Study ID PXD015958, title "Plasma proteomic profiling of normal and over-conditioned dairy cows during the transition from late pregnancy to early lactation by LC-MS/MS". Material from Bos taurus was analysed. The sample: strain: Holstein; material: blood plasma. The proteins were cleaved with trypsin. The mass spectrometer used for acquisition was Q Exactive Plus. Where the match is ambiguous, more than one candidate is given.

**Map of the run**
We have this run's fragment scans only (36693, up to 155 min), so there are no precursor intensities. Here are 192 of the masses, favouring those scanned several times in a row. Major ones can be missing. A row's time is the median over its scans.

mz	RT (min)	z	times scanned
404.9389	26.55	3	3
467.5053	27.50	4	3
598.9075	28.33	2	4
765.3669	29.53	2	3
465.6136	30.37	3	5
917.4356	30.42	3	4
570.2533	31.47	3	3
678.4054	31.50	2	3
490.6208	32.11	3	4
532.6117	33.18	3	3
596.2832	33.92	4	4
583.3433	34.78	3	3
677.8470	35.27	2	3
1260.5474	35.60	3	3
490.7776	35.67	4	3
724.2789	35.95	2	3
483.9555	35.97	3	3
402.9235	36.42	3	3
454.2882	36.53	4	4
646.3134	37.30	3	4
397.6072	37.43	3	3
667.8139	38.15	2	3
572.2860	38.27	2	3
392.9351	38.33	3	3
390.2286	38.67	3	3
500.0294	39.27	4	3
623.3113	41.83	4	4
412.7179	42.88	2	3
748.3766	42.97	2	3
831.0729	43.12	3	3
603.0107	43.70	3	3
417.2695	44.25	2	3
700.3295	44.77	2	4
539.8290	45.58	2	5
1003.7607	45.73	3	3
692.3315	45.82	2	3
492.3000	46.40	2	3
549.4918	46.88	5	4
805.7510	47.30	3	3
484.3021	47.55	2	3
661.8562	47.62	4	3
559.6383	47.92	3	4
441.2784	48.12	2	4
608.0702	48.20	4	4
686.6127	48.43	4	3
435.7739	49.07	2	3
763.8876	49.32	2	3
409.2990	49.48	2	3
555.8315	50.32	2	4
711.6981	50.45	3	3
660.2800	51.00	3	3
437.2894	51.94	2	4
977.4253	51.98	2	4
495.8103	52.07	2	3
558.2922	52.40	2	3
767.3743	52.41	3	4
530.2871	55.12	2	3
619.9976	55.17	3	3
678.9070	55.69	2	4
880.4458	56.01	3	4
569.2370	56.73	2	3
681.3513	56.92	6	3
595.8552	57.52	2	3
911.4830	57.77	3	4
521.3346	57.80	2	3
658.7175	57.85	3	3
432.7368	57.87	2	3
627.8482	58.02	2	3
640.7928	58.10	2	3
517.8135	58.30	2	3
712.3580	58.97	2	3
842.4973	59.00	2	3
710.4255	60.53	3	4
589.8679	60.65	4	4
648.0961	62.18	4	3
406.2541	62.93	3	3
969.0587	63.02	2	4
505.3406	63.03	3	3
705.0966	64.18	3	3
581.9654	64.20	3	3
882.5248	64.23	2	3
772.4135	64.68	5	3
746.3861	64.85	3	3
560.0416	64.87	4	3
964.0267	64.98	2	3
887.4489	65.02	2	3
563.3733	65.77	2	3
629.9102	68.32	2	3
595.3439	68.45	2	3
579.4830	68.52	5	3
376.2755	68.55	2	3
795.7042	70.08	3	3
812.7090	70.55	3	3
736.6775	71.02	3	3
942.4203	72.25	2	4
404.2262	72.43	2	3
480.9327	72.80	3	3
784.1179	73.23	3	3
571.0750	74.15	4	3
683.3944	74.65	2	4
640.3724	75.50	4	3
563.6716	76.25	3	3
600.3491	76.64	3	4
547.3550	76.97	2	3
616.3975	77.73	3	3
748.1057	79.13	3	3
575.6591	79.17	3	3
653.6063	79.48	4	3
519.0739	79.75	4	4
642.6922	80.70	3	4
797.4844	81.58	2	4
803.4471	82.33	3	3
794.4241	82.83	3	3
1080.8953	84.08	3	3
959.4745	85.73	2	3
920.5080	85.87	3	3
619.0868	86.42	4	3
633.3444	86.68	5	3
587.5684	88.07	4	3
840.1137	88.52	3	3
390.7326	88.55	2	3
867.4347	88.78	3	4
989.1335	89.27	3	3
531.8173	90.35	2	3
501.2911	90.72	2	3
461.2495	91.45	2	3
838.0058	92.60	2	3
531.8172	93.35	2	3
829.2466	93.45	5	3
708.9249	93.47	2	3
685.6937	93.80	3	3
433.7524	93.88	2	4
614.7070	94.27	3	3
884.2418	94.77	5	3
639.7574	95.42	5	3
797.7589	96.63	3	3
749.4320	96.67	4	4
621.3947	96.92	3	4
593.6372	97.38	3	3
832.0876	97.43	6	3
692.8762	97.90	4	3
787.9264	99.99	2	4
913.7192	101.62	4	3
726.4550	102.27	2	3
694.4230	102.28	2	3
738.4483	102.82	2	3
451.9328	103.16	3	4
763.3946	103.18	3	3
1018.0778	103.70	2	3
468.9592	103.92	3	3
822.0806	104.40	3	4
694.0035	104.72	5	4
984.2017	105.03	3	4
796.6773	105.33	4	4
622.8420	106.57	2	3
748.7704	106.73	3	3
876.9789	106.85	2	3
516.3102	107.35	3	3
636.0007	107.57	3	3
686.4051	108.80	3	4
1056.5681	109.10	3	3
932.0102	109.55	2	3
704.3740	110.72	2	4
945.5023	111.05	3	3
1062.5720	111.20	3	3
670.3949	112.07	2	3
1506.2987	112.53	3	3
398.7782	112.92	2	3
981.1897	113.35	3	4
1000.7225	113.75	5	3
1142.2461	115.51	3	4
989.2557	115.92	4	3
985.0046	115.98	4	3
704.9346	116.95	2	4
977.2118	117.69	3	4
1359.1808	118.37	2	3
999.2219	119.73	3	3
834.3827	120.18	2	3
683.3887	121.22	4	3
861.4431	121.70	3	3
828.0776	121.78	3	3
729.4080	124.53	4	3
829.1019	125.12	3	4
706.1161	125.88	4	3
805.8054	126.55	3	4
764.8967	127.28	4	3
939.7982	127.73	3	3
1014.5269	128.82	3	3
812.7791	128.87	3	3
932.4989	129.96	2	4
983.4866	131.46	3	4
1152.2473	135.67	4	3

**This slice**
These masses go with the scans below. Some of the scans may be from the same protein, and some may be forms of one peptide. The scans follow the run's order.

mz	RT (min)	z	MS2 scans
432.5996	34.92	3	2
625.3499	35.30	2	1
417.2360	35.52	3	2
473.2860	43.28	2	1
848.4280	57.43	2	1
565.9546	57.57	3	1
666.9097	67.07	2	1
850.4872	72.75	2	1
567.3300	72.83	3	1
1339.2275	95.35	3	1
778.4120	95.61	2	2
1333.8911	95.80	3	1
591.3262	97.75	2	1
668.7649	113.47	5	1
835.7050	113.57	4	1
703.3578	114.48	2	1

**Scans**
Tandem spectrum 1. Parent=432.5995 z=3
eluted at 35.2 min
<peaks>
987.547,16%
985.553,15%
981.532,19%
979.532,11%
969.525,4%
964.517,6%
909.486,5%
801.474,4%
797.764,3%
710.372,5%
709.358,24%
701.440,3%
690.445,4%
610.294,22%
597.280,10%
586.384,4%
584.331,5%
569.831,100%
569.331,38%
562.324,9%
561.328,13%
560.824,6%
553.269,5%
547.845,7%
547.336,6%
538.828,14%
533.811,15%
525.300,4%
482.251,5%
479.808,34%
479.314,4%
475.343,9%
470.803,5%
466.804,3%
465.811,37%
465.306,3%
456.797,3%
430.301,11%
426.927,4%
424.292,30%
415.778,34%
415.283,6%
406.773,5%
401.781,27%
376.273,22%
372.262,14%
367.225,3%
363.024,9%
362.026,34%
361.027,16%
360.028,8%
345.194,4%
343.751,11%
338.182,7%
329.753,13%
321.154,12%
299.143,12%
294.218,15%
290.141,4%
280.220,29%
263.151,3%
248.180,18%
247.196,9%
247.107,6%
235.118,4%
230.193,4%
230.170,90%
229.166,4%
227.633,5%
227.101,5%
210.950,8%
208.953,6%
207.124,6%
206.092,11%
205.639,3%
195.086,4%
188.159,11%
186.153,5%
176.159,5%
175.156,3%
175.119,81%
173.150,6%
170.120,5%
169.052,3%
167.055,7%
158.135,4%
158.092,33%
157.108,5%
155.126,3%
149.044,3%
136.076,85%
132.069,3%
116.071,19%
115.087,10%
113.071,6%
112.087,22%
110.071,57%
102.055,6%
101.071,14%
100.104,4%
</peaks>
Best candidate: (tmt)-K(tmt)VGSQYR
P(correct): 99%
Source protein: Complement factor B (CFB, P81187)
Ion assignments: 101.071 imm(Q), 112.087 imm(R-NH3), 136.076 imm(Y), 157.108 y1-H2O, 158.092 y1-NH3, 175.119 y1, 230.170 tag ion, 294.218 b1^2+, 321.154 y2-NH3, 338.182 y2, 343.751 b2^2+, 372.262 b3^2+, 406.773 b4-H2O^2+, 415.778 b4^2+, 426.927 precursor-NH3^3+, 470.803 b5-H2O^2+, 479.808 b5^2+, 553.269 y4, 610.294 y5, 709.358 y6

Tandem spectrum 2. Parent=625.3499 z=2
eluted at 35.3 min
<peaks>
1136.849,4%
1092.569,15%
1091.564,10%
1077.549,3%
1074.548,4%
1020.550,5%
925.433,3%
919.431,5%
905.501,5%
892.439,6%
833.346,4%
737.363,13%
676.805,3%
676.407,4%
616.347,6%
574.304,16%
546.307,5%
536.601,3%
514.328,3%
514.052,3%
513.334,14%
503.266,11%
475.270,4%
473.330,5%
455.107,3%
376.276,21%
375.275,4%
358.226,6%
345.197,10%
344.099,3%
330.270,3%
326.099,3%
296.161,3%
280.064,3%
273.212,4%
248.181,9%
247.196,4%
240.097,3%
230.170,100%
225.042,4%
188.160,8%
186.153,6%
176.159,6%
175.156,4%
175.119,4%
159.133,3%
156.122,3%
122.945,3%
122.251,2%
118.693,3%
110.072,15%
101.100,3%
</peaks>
Best candidate: (tmt)-DGTAYHK(tmt)
P(correct): 98%
Source protein: Complement factor B (CFB, P81187)
Ion assignments: 110.072 imm(H), 230.170 tag ion, 345.197 b1, 376.276 y1, 475.270 a3, 503.266 b3, 513.334 y2, 546.307 a4, 574.304 b4, 616.347 precursor-H2O^2+, 737.363 b5, 905.501 y6

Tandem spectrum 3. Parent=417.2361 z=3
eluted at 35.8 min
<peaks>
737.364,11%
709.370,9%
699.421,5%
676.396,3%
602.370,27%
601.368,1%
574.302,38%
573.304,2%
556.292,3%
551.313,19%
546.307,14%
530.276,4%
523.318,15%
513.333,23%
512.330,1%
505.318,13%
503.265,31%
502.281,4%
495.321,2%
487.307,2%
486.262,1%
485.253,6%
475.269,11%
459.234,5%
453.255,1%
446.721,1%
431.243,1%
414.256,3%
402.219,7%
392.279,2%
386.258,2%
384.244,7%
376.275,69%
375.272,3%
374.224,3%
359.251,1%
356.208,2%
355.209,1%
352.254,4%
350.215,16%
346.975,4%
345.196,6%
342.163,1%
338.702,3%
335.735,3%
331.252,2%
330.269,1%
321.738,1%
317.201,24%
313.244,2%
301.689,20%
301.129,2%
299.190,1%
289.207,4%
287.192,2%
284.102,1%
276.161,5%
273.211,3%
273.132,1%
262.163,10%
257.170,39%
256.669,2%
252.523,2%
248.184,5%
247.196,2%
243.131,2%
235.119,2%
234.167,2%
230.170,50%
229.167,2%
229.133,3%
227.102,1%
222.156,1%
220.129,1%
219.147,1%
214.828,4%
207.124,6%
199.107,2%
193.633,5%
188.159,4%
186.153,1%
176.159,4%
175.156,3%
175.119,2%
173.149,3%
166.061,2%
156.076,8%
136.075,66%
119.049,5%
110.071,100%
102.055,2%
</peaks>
Same neutral mass as scan 2, in a different charge state and at about the same time. Shared peaks include scan 2's b1, b3, b4, b5, y1 and y2.
Best candidate: (tmt)-DGTAYHK(tmt)
P(correct): 99%
Source protein: Complement factor B (CFB, P81187)
Ion assignments: 110.071 imm(H), 136.075 imm(Y), 230.170 tag ion, 257.170 y2^2+, 273.132 int(YH-CO), 301.129 int(YH), 317.201 a1, 338.702 y3^2+, 345.196 b1, 359.251 y1-NH3, 374.224 y4^2+, 376.275 y1, 402.219 b2, 453.255 y6^2+, 475.269 a3, 485.253 b3-H2O, 495.321 y2-H2O, 503.265 b3, 513.333 y2, 546.307 a4, 556.292 b4-H2O, 574.302 b4, 676.396 y3, 709.370 a5, 737.364 b5

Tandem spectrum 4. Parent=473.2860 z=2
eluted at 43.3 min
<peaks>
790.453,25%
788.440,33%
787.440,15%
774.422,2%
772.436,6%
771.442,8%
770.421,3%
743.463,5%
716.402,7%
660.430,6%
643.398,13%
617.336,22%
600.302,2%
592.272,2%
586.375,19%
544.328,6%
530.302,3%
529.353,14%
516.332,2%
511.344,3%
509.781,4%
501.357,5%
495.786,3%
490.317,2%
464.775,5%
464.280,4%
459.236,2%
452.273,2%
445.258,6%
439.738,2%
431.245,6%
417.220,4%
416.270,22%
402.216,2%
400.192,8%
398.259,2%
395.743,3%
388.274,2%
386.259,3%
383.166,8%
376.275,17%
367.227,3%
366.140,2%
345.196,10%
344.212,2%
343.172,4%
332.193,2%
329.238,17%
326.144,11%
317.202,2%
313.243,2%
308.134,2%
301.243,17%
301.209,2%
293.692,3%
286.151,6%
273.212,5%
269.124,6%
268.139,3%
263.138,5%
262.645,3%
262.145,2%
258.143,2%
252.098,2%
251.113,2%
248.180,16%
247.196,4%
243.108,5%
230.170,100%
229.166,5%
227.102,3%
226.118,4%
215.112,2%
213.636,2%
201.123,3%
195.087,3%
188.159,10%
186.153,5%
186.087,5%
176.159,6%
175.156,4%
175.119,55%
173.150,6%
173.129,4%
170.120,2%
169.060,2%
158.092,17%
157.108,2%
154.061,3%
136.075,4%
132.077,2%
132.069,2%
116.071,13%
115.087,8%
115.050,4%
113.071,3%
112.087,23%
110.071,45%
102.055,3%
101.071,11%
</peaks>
Best candidate: (tmt)-VSLGGQR
P(correct): 99%
Source protein: Complement factor B (CFB, P81187)
Ion assignments: 101.071 imm(Q), 112.087 imm(R-NH3), 157.108 y1-H2O, 158.092 y1-NH3, 175.119 y1, 230.170 tag ion, 243.108 int(GGQ), 258.143 int(SLG), 286.151 y2-NH3, 301.243 a1, 329.238 b1, 343.172 y3-NH3, 388.274 a2, 398.259 b2-H2O, 400.192 y4-NH3, 416.270 b2, 417.220 y4, 464.280 precursor-H2O^2+, 464.775 precursor-NH3^2+, 501.357 a3, 511.344 b3-H2O, 529.353 b3, 530.302 y5, 586.375 b4, 617.336 y6, 643.398 b5

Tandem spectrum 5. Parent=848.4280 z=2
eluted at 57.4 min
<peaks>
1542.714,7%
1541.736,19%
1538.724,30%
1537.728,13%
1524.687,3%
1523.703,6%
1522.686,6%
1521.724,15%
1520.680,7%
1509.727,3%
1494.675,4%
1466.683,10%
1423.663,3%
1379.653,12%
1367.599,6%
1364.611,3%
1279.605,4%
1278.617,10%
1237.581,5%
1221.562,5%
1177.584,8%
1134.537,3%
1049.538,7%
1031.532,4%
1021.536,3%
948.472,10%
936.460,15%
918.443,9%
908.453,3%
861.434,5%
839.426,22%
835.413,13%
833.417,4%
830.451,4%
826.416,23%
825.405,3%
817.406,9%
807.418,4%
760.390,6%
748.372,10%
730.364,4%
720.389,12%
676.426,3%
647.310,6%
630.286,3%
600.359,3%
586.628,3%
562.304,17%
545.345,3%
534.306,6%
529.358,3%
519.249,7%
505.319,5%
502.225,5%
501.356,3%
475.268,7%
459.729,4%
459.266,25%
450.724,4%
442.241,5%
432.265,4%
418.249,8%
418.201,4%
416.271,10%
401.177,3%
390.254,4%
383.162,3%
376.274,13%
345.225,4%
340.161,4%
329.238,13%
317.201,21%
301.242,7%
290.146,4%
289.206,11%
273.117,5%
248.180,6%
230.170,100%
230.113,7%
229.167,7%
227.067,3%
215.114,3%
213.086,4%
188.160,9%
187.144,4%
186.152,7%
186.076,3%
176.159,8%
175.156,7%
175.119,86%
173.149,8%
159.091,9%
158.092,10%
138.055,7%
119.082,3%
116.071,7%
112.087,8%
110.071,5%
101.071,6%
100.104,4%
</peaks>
Best candidate: (tmt)-STGSWSTLQTQDR
P(correct): 99%
Source protein: Complement factor B (CFB, P81187)
Ion assignments: 101.071 imm(Q), 112.087 imm(R-NH3), 158.092 y1-NH3, 159.091 imm(W), 175.119 y1, 230.113 int(QT), 230.170 tag ion, 273.117 y2-NH3, 289.206 a1, 290.146 y2, 317.201 b1, 390.254 a2, 401.177 y3-NH3, 418.201 y3, 418.249 b2, 475.268 b3, 502.225 y4-NH3, 519.249 y4, 534.306 a4, 562.304 b4, 630.286 y5-NH3, 647.310 y5, 720.389 a5, 730.364 b5-H2O, 748.372 b5, 760.390 y6, 807.418 a6, 817.406 b6-H2O, 835.413 b6, 839.426 precursor-H2O^2+, 861.434 y7, 918.443 b7-H2O, 936.460 b7, 948.472 y8, 1031.532 b8-H2O, 1049.538 b8, 1134.537 y9, 1177.584 b9, 1221.562 y10, 1278.617 y11, 1379.653 y12, 1521.724 b12

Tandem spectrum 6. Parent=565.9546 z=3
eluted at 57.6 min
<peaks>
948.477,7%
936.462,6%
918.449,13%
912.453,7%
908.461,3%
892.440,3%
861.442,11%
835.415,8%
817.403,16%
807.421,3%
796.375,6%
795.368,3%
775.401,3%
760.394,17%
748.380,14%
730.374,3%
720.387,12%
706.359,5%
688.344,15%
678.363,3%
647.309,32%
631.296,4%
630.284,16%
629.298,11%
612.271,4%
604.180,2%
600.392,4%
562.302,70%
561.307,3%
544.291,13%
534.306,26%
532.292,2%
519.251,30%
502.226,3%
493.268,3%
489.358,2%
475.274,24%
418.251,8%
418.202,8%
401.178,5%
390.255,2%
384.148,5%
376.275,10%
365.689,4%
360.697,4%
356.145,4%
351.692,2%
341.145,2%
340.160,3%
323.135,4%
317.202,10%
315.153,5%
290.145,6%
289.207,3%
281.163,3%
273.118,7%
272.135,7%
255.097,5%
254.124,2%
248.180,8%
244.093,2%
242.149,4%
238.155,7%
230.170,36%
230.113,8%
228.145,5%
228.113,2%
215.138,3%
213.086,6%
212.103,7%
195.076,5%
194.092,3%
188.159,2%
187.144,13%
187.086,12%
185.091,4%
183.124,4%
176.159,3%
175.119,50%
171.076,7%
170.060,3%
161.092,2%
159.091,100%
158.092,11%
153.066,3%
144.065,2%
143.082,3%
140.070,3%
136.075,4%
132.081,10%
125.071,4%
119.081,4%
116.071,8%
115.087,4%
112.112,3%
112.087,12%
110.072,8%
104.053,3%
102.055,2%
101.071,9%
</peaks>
The same neutral mass as scan 5, at another charge and at about the same time. The peaks in common include that scan's y1, y2, y3, y4, y5, y6, y7 and y8.
Best candidate: (tmt)-STGSWSTLQTQDR
P(correct): 99%
Source protein: Complement factor B (CFB, P81187)
Ion assignments: 101.071 imm(Q), 112.087 imm(R-NH3), 158.092 y1-NH3, 159.091 imm(W), 175.119 y1, 187.144 int(TL-CO), 212.103 int(QT-H2O), 215.138 int(TL), 230.113 int(QT), 230.170 tag ion, 242.149 int(LQ), 244.093 int(QD), 272.135 y2-H2O, 273.118 y2-NH3, 289.207 a1, 290.145 y2, 315.153 y5-H2O^2+, 317.202 b1, 390.255 a2, 401.178 y3-NH3, 418.202 y3, 418.251 b2, 475.274 b3, 502.226 y4-NH3, 519.251 y4, 534.306 a4, 544.291 b4-H2O, 562.302 b4, 629.298 y5-H2O, 630.284 y5-NH3, 631.296 y11-NH3^2+, 647.309 y5, 720.387 a5, 730.374 b5-H2O, 748.380 b5, 760.394 y6, 807.421 a6, 817.403 b6-H2O, 835.415 b6, 861.442 y7, 908.461 a7, 918.449 b7-H2O, 936.462 b7, 948.477 y8

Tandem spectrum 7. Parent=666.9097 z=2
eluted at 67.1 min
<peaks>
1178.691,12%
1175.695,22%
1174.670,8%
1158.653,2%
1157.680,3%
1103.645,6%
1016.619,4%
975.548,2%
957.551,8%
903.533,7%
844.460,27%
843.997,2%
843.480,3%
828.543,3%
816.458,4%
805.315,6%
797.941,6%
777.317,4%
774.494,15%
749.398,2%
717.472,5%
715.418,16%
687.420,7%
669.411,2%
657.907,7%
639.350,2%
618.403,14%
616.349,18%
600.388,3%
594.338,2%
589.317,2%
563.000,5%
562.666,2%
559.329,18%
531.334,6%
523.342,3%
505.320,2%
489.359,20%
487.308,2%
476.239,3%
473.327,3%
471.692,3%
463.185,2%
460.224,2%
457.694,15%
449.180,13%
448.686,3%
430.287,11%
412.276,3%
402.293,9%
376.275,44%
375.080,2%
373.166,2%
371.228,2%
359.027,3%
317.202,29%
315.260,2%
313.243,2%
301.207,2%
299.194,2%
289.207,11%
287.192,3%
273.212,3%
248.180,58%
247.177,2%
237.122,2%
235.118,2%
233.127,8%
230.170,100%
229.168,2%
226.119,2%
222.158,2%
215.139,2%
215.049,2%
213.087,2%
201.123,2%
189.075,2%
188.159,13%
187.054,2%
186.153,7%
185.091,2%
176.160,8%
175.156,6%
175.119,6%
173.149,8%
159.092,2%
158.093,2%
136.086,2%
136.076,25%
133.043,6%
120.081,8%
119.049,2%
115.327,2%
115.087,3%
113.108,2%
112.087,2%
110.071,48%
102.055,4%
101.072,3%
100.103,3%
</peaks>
Best candidate: (tmt)-SLEGVEIK(tmt)
P(correct): 99%
Source protein: Complement factor B (CFB, P81187)
Ion assignments: 102.055 imm(E), 230.170 tag ion, 289.207 a1, 317.202 b1, 376.275 y1, 402.293 a2, 412.276 b2-H2O, 430.287 b2, 489.359 y2, 531.334 a3, 559.329 b3, 600.388 y3-H2O, 616.349 b4, 618.403 y3, 657.907 precursor-H2O^2+, 687.420 a5, 715.418 b5, 717.472 y4, 774.494 y5, 844.460 b6, 903.533 y6, 957.551 b7, 1016.619 y7

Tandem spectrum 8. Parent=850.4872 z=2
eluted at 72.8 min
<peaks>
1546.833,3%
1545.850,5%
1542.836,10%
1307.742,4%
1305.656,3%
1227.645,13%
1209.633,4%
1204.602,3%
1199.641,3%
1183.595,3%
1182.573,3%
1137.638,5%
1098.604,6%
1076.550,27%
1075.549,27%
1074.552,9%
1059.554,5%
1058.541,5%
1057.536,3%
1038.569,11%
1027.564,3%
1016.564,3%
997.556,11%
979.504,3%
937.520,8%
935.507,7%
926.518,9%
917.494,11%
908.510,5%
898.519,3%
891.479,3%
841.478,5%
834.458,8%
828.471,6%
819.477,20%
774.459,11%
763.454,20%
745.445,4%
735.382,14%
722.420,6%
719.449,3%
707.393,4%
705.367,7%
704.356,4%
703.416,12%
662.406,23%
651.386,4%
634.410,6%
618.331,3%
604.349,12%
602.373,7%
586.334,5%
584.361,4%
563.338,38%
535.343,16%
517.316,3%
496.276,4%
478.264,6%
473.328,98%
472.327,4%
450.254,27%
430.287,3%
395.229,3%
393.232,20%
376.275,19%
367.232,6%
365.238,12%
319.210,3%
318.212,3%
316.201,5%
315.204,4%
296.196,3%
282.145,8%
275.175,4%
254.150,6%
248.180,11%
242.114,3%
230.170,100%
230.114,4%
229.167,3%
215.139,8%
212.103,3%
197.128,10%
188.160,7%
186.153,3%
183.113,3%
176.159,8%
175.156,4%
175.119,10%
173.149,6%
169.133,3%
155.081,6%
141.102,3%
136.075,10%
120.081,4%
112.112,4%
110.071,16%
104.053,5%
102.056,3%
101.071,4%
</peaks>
Best candidate: (tmt)-YGLVTYATEPK(tmt)
P(correct): 99%
Source protein: Complement factor B (CFB, P81187)
Ion assignments: 102.056 imm(E), 136.075 imm(Y), 230.170 tag ion, 365.238 a1, 376.275 y1, 393.232 b1, 450.254 b2, 473.328 y2, 535.343 a3, 563.338 b3, 584.361 y3-H2O, 602.373 y3, 634.410 a4, 662.406 b4, 703.416 y4, 745.445 b5-H2O, 763.454 b5, 774.459 y5, 841.478 precursor-H2O^2+, 898.519 a6, 908.510 b6-H2O, 926.518 b6, 937.520 y6, 997.556 b7, 1038.569 y7, 1098.604 b8, 1137.638 y8, 1209.633 b9-H2O, 1227.645 b9, 1307.742 y10

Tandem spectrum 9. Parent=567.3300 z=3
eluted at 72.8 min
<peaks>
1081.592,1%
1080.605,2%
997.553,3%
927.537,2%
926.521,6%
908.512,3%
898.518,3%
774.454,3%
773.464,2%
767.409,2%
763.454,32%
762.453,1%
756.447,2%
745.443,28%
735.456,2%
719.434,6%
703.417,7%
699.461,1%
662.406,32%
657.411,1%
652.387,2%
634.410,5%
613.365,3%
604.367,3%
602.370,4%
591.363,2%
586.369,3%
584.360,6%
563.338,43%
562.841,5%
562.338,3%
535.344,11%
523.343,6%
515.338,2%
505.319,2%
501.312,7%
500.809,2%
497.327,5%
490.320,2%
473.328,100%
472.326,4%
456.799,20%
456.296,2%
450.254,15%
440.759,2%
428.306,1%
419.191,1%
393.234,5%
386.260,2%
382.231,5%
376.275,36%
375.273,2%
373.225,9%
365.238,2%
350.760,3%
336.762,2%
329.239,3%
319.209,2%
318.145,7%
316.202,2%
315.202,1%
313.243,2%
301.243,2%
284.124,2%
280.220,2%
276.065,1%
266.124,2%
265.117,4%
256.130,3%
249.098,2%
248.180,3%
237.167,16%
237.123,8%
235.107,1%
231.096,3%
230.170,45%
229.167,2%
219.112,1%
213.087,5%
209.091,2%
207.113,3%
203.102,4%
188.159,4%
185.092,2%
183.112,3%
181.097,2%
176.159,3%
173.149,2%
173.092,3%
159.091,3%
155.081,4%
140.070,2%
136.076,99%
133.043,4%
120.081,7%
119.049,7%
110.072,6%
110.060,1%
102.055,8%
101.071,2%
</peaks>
Same neutral mass as scan 8, in a different charge state and at about the same time. The peaks in common include that scan's b5, b6, b7, y1, y2, y3, y4 and y5.
Best candidate: (tmt)-YGLVTYATEPK(tmt)
P(correct): 99%
Source protein: Complement factor B (CFB, P81187)
Ion assignments: 102.055 imm(E), 136.076 imm(Y), 155.081 int(AT-H2O), 173.092 int(AT), 203.102 int(TE-CO), 207.113 int(YA-CO), 213.087 int(TE-H2O), 230.170 tag ion, 231.096 int(TE), 235.107 int(YA), 237.123 int(TY-CO), 237.167 y2^2+, 265.117 int(TY), 365.238 a1, 376.275 y1, 393.234 b1, 450.254 b2, 456.296 y2-NH3, 473.328 y2, 535.344 a3, 563.338 b3, 584.360 y3-H2O, 602.370 y3, 634.410 a4, 662.406 b4, 703.417 y4, 735.456 a5, 745.443 b5-H2O, 756.447 y5-H2O, 763.454 b5, 774.454 y5, 898.518 a6, 908.512 b6-H2O, 926.521 b6, 997.553 b7

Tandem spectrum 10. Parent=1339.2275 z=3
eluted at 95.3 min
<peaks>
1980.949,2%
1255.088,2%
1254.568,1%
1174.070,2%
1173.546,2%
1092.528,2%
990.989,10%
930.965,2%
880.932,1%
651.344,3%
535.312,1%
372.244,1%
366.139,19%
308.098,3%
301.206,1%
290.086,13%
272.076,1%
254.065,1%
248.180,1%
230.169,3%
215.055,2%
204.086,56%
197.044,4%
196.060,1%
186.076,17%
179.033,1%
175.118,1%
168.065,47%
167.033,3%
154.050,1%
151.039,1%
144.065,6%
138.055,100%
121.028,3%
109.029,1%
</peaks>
Best candidate: (tmt)-AAYYN(HexNAc4Hex5NeuGc2)LSDEISFR selected as M+1
P(correct): 90%
Source protein: Complement factor B (CFB, P81187)
Ion assignments: 138.055 HexNAc fragment, 144.065 HexNAc fragment, 168.065 HexNAc-2H2O, 175.118 y1, 186.076 HexNAc-H2O, 204.086 HexNAc, 230.169 tag ion, 290.086 NeuGc-H2O, 301.206 b1, 308.098 NeuGc, 366.139 HexHexNAc, 372.244 b2, 651.344 y5, 990.989 Y1^2+, 1092.528 Y2^2+, 1173.546 Y3^2+

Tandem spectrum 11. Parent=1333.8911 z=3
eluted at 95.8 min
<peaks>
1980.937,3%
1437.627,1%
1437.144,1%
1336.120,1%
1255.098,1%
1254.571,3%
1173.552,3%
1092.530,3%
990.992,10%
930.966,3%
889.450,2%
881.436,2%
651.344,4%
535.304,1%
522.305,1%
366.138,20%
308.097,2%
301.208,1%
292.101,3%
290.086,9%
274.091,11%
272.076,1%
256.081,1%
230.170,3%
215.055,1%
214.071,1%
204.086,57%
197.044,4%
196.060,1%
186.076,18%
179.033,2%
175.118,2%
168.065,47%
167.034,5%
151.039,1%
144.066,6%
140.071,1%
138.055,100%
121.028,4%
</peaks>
Best candidate: (tmt)-AAYYN(HexNAc4Hex5NeuAc1NeuGc1)LSDEISFR selected as M+1
P(correct): 90%
Source protein: Complement factor B (CFB, P81187)
Ion assignments: 138.055 HexNAc fragment, 144.066 HexNAc fragment, 168.065 HexNAc-2H2O, 175.118 y1, 186.076 HexNAc-H2O, 204.086 HexNAc, 230.170 tag ion, 274.091 NeuAc-H2O, 290.086 NeuGc-H2O, 292.101 NeuAc, 301.208 b1, 308.097 NeuGc, 366.138 HexHexNAc, 522.305 y4, 535.304 b3, 651.344 y5, 889.450 Y0^2+, 990.992 Y1^2+, 1092.530 Y2^2+, 1173.552 Y3^2+, 1254.571 Y4^2+, 1980.937 Y1

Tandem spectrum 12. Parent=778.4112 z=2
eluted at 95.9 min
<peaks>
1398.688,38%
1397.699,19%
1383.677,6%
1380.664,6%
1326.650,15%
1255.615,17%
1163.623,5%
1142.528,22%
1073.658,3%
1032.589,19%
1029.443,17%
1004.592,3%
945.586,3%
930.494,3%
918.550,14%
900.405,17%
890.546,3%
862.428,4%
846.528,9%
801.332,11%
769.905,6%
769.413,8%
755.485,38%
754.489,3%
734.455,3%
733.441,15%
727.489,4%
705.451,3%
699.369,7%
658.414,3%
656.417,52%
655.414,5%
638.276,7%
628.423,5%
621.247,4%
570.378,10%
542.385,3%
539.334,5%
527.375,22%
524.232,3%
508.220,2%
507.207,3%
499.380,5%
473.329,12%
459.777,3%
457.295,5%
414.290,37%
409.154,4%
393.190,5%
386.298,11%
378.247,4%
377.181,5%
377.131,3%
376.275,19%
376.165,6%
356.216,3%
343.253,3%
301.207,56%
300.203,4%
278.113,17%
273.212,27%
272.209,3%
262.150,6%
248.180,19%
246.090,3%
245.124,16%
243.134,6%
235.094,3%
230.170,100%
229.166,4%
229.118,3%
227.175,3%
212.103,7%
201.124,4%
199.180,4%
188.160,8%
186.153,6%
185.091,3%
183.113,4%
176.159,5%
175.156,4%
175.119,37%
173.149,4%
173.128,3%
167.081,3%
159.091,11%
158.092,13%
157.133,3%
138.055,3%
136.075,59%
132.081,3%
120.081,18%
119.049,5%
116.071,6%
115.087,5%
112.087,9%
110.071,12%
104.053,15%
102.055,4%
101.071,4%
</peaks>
Best candidate: (tmt)-ALLEVYNMMSR
P(correct): 99%
Source protein: Complement factor B (CFB, P81187)
Ion assignments: 102.055 imm(E), 104.053 imm(M), 112.087 imm(R-NH3), 136.075 imm(Y), 158.092 y1-NH3, 175.119 y1, 199.180 int(LL-CO), 201.124 int(EV-CO), 227.175 int(LL), 229.118 int(EV), 230.170 tag ion, 243.134 int(LE), 245.124 y2-NH3, 246.090 int(NM), 262.150 y2, 273.212 a1, 278.113 int(YN), 301.207 b1, 356.216 int(LLE), 376.165 y3-NH3, 377.131 int(NMM), 377.181 int(VYN), 386.298 a2, 393.190 y3, 409.154 int(YNM), 414.290 b2, 499.380 a3, 507.207 y4-NH3, 508.220 int(VYNM), 524.232 y4, 527.375 b3, 621.247 y5-NH3, 628.423 a4, 638.276 y5, 656.417 b4, 727.489 a5, 755.485 b5, 769.413 precursor-H2O^2+, 769.905 precursor-NH3^2+, 801.332 y6, 900.405 y7, 918.550 b6, 1004.592 a7, 1029.443 y8, 1032.589 b7, 1142.528 y9, 1163.623 b8, 1255.615 y10

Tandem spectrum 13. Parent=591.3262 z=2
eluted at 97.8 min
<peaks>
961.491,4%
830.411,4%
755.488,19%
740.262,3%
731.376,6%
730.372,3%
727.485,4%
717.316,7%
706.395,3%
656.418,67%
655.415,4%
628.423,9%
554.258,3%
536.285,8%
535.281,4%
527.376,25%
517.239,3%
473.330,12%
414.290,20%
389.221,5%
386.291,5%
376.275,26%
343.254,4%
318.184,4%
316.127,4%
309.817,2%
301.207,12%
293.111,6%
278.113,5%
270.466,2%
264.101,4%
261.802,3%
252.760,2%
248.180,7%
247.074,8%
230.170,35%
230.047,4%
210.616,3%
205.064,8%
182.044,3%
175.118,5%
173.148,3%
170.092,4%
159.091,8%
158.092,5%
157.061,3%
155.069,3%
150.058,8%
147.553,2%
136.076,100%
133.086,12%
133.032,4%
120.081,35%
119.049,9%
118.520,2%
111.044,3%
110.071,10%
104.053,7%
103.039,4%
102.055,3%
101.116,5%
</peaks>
Relative to scan 12, this peptide measures about 374.17 Da lighter. Shared peaks include scan 12's b1, b2, b3, b4 and b5. Shifted by that mass: scan 12's y4 to 150.058 (y1 here), y5 to 264.101 (y2 here).
Best candidate: (tmt)-ALLEVYNM
P(correct): 99%
Source protein: Complement factor B (CFB, P81187)
Ion assignments: 102.055 imm(E), 104.053 imm(M), 136.076 imm(Y), 150.058 y1, 230.170 tag ion, 247.074 y2-NH3, 264.101 y2, 278.113 int(YN), 301.207 b1, 414.290 b2, 527.376 b3, 628.423 a4, 656.418 b4, 755.488 b5

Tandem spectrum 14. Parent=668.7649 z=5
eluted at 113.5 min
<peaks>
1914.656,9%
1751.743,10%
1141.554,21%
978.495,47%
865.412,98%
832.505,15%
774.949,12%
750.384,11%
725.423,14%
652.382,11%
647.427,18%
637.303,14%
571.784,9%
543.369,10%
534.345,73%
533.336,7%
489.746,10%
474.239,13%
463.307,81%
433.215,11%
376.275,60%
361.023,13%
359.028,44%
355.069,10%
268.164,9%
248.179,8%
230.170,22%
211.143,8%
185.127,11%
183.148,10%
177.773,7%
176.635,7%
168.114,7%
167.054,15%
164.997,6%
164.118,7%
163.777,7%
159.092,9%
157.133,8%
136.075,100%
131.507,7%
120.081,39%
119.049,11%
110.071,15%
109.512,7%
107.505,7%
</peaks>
Best candidate: (tmt)-EDYLDIYVFGVGPLVNQENINALASK(tmt)
P(correct): 90%
Source protein: Complement factor B (CFB, P81187)
Ion assignments: 120.081 imm(F), 136.075 imm(Y), 157.133 int(AL-CO), 183.148 int(PL-CO), 185.127 int(AL), 211.143 int(PL), 230.170 tag ion, 268.164 int(GPL), 376.275 y1, 463.307 y2, 474.239 b2, 534.345 y3, 637.303 b3, 647.427 y4, 750.384 b4, 832.505 y6, 865.412 b5, 978.495 b6, 1141.554 b7

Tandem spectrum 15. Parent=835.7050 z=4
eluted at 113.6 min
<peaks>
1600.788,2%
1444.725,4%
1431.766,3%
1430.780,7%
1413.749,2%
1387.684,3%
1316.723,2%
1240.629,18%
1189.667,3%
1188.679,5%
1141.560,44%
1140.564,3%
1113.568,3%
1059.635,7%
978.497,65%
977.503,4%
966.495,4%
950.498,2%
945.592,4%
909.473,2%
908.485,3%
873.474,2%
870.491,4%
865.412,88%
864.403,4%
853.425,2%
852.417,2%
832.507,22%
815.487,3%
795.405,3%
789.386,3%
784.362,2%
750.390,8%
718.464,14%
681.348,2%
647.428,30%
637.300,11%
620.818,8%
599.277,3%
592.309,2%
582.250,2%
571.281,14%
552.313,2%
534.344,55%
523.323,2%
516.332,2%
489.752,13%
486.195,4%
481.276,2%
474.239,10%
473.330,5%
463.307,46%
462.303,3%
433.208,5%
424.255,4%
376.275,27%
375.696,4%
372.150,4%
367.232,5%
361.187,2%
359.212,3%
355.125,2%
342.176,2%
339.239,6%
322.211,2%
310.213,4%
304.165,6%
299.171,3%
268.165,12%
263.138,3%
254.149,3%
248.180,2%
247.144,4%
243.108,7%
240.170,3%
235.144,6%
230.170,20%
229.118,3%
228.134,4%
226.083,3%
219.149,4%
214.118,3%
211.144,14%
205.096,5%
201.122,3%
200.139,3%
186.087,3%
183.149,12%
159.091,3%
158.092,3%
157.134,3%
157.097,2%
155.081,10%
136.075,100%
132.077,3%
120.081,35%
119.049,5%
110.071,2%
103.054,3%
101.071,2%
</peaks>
Same neutral mass as scan 14, in a different charge state and at about the same time. Shared peaks include that scan's b5, b6, b7, y1, y2, y3, y4 and y6.
Best candidate: (tmt)-EDYLDIYVFGVGPLVNQENINALASK(tmt)
P(correct): 99%
Source protein: Complement factor B (CFB, P81187)
Ion assignments: 101.071 imm(Q), 120.081 imm(F), 136.075 imm(Y), 155.081 int(GP), 157.097 int(GV), 158.092 int(NA-CO), 183.149 int(PL-CO), 186.087 int(NA), 200.139 int(NI-CO), 201.122 int(LD-CO), 205.096 int(FG), 211.144 int(PL), 214.118 int(VN), 219.149 int(VF-CO), 228.134 int(NI), 229.118 int(LD), 230.170 tag ion, 235.144 int(YV-CO), 243.108 int(NQ), 247.144 int(VF), 254.149 int(VGP), 263.138 int(YV), 268.165 int(GPL), 299.171 int(INA), 304.165 int(VFG), 310.213 int(PLV), 342.176 int(VNQ), 359.212 b1, 361.187 int(FGVG), 367.232 int(VGPL), 372.150 int(NQE), 376.275 y1, 424.255 int(PLVN), 463.307 y2, 474.239 b2, 486.195 int(NQEN), 516.332 y3-H2O, 534.344 y3, 552.313 int(PLVNQ), 637.300 b3, 647.428 y4, 718.464 y5, 750.390 b4, 815.487 y6-NH3, 832.507 y6, 865.412 b5, 870.491 y14^2+, 945.592 y7, 950.498 a6, 978.497 b6, 1059.635 y8, 1113.568 a7, 1141.560 b7, 1188.679 y9, 1240.629 b8, 1316.723 y10, 1387.684 b9, 1413.749 y11-NH3, 1430.780 y11, 1444.725 b10

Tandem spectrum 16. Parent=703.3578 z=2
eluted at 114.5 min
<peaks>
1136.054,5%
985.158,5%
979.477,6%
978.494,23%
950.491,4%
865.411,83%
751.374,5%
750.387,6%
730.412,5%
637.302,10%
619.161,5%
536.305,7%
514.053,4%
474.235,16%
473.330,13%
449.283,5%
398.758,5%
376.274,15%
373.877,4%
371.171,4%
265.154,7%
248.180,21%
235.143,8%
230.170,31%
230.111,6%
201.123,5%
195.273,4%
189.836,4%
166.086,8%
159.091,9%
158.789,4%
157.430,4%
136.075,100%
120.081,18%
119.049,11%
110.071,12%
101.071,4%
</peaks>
Compared with scan 14, this peptide measures about 1934.09 Da lighter. Recurring here: that scan's b2, b3, b4, b5 and b6.
Best candidate: (tmt)-EDYLDIYVF
P(correct): 99%
Source protein: Complement factor B (CFB, P81187)
Ion assignments: 120.081 imm(F), 136.075 imm(Y), 166.086 y1, 230.170 tag ion, 265.154 y2, 474.235 b2, 637.302 b3, 750.387 b4, 865.411 b5, 978.494 b6

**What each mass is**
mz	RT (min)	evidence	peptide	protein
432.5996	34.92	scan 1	(tmt)-K(tmt)VGSQYR	CFB
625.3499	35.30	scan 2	(tmt)-DGTAYHK(tmt)	CFB
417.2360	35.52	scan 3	(tmt)-DGTAYHK(tmt)	CFB
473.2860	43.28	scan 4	(tmt)-VSLGGQR	CFB
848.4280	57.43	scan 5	(tmt)-STGSWSTLQTQDR	CFB
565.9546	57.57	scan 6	(tmt)-STGSWSTLQTQDR	CFB
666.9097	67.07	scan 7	(tmt)-SLEGVEIK(tmt)	CFB
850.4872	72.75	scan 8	(tmt)-YGLVTYATEPK(tmt)	CFB
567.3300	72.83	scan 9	(tmt)-YGLVTYATEPK(tmt)	CFB
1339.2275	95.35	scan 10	(tmt)-AAYYN(HexNAc4Hex5NeuGc2)LSDEISFR selected as M+1	CFB
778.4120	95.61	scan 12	(tmt)-ALLEVYNMMSR	CFB
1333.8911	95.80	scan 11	(tmt)-AAYYN(HexNAc4Hex5NeuAc1NeuGc1)LSDEISFR selected as M+1	CFB
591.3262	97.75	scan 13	(tmt)-ALLEVYNM	CFB
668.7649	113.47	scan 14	(tmt)-EDYLDIYVFGVGPLVNQENINALASK(tmt)	CFB
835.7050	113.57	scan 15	(tmt)-EDYLDIYVFGVGPLVNQENINALASK(tmt)	CFB
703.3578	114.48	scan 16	(tmt)-EDYLDIYVF	CFB

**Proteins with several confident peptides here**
- Scans 1, 2, 3, 4, 5, 6, 7, 8, 9, 10, 11, 12, 13, 14, 15 and 16: 11 peptides of Complement factor B (CFB, P81187). These scans cover residues 38-45, 78-90, 118-130, 176-182, 309-319, 358-368, 420-445, 486-492 and 539-545 of its 761 residues.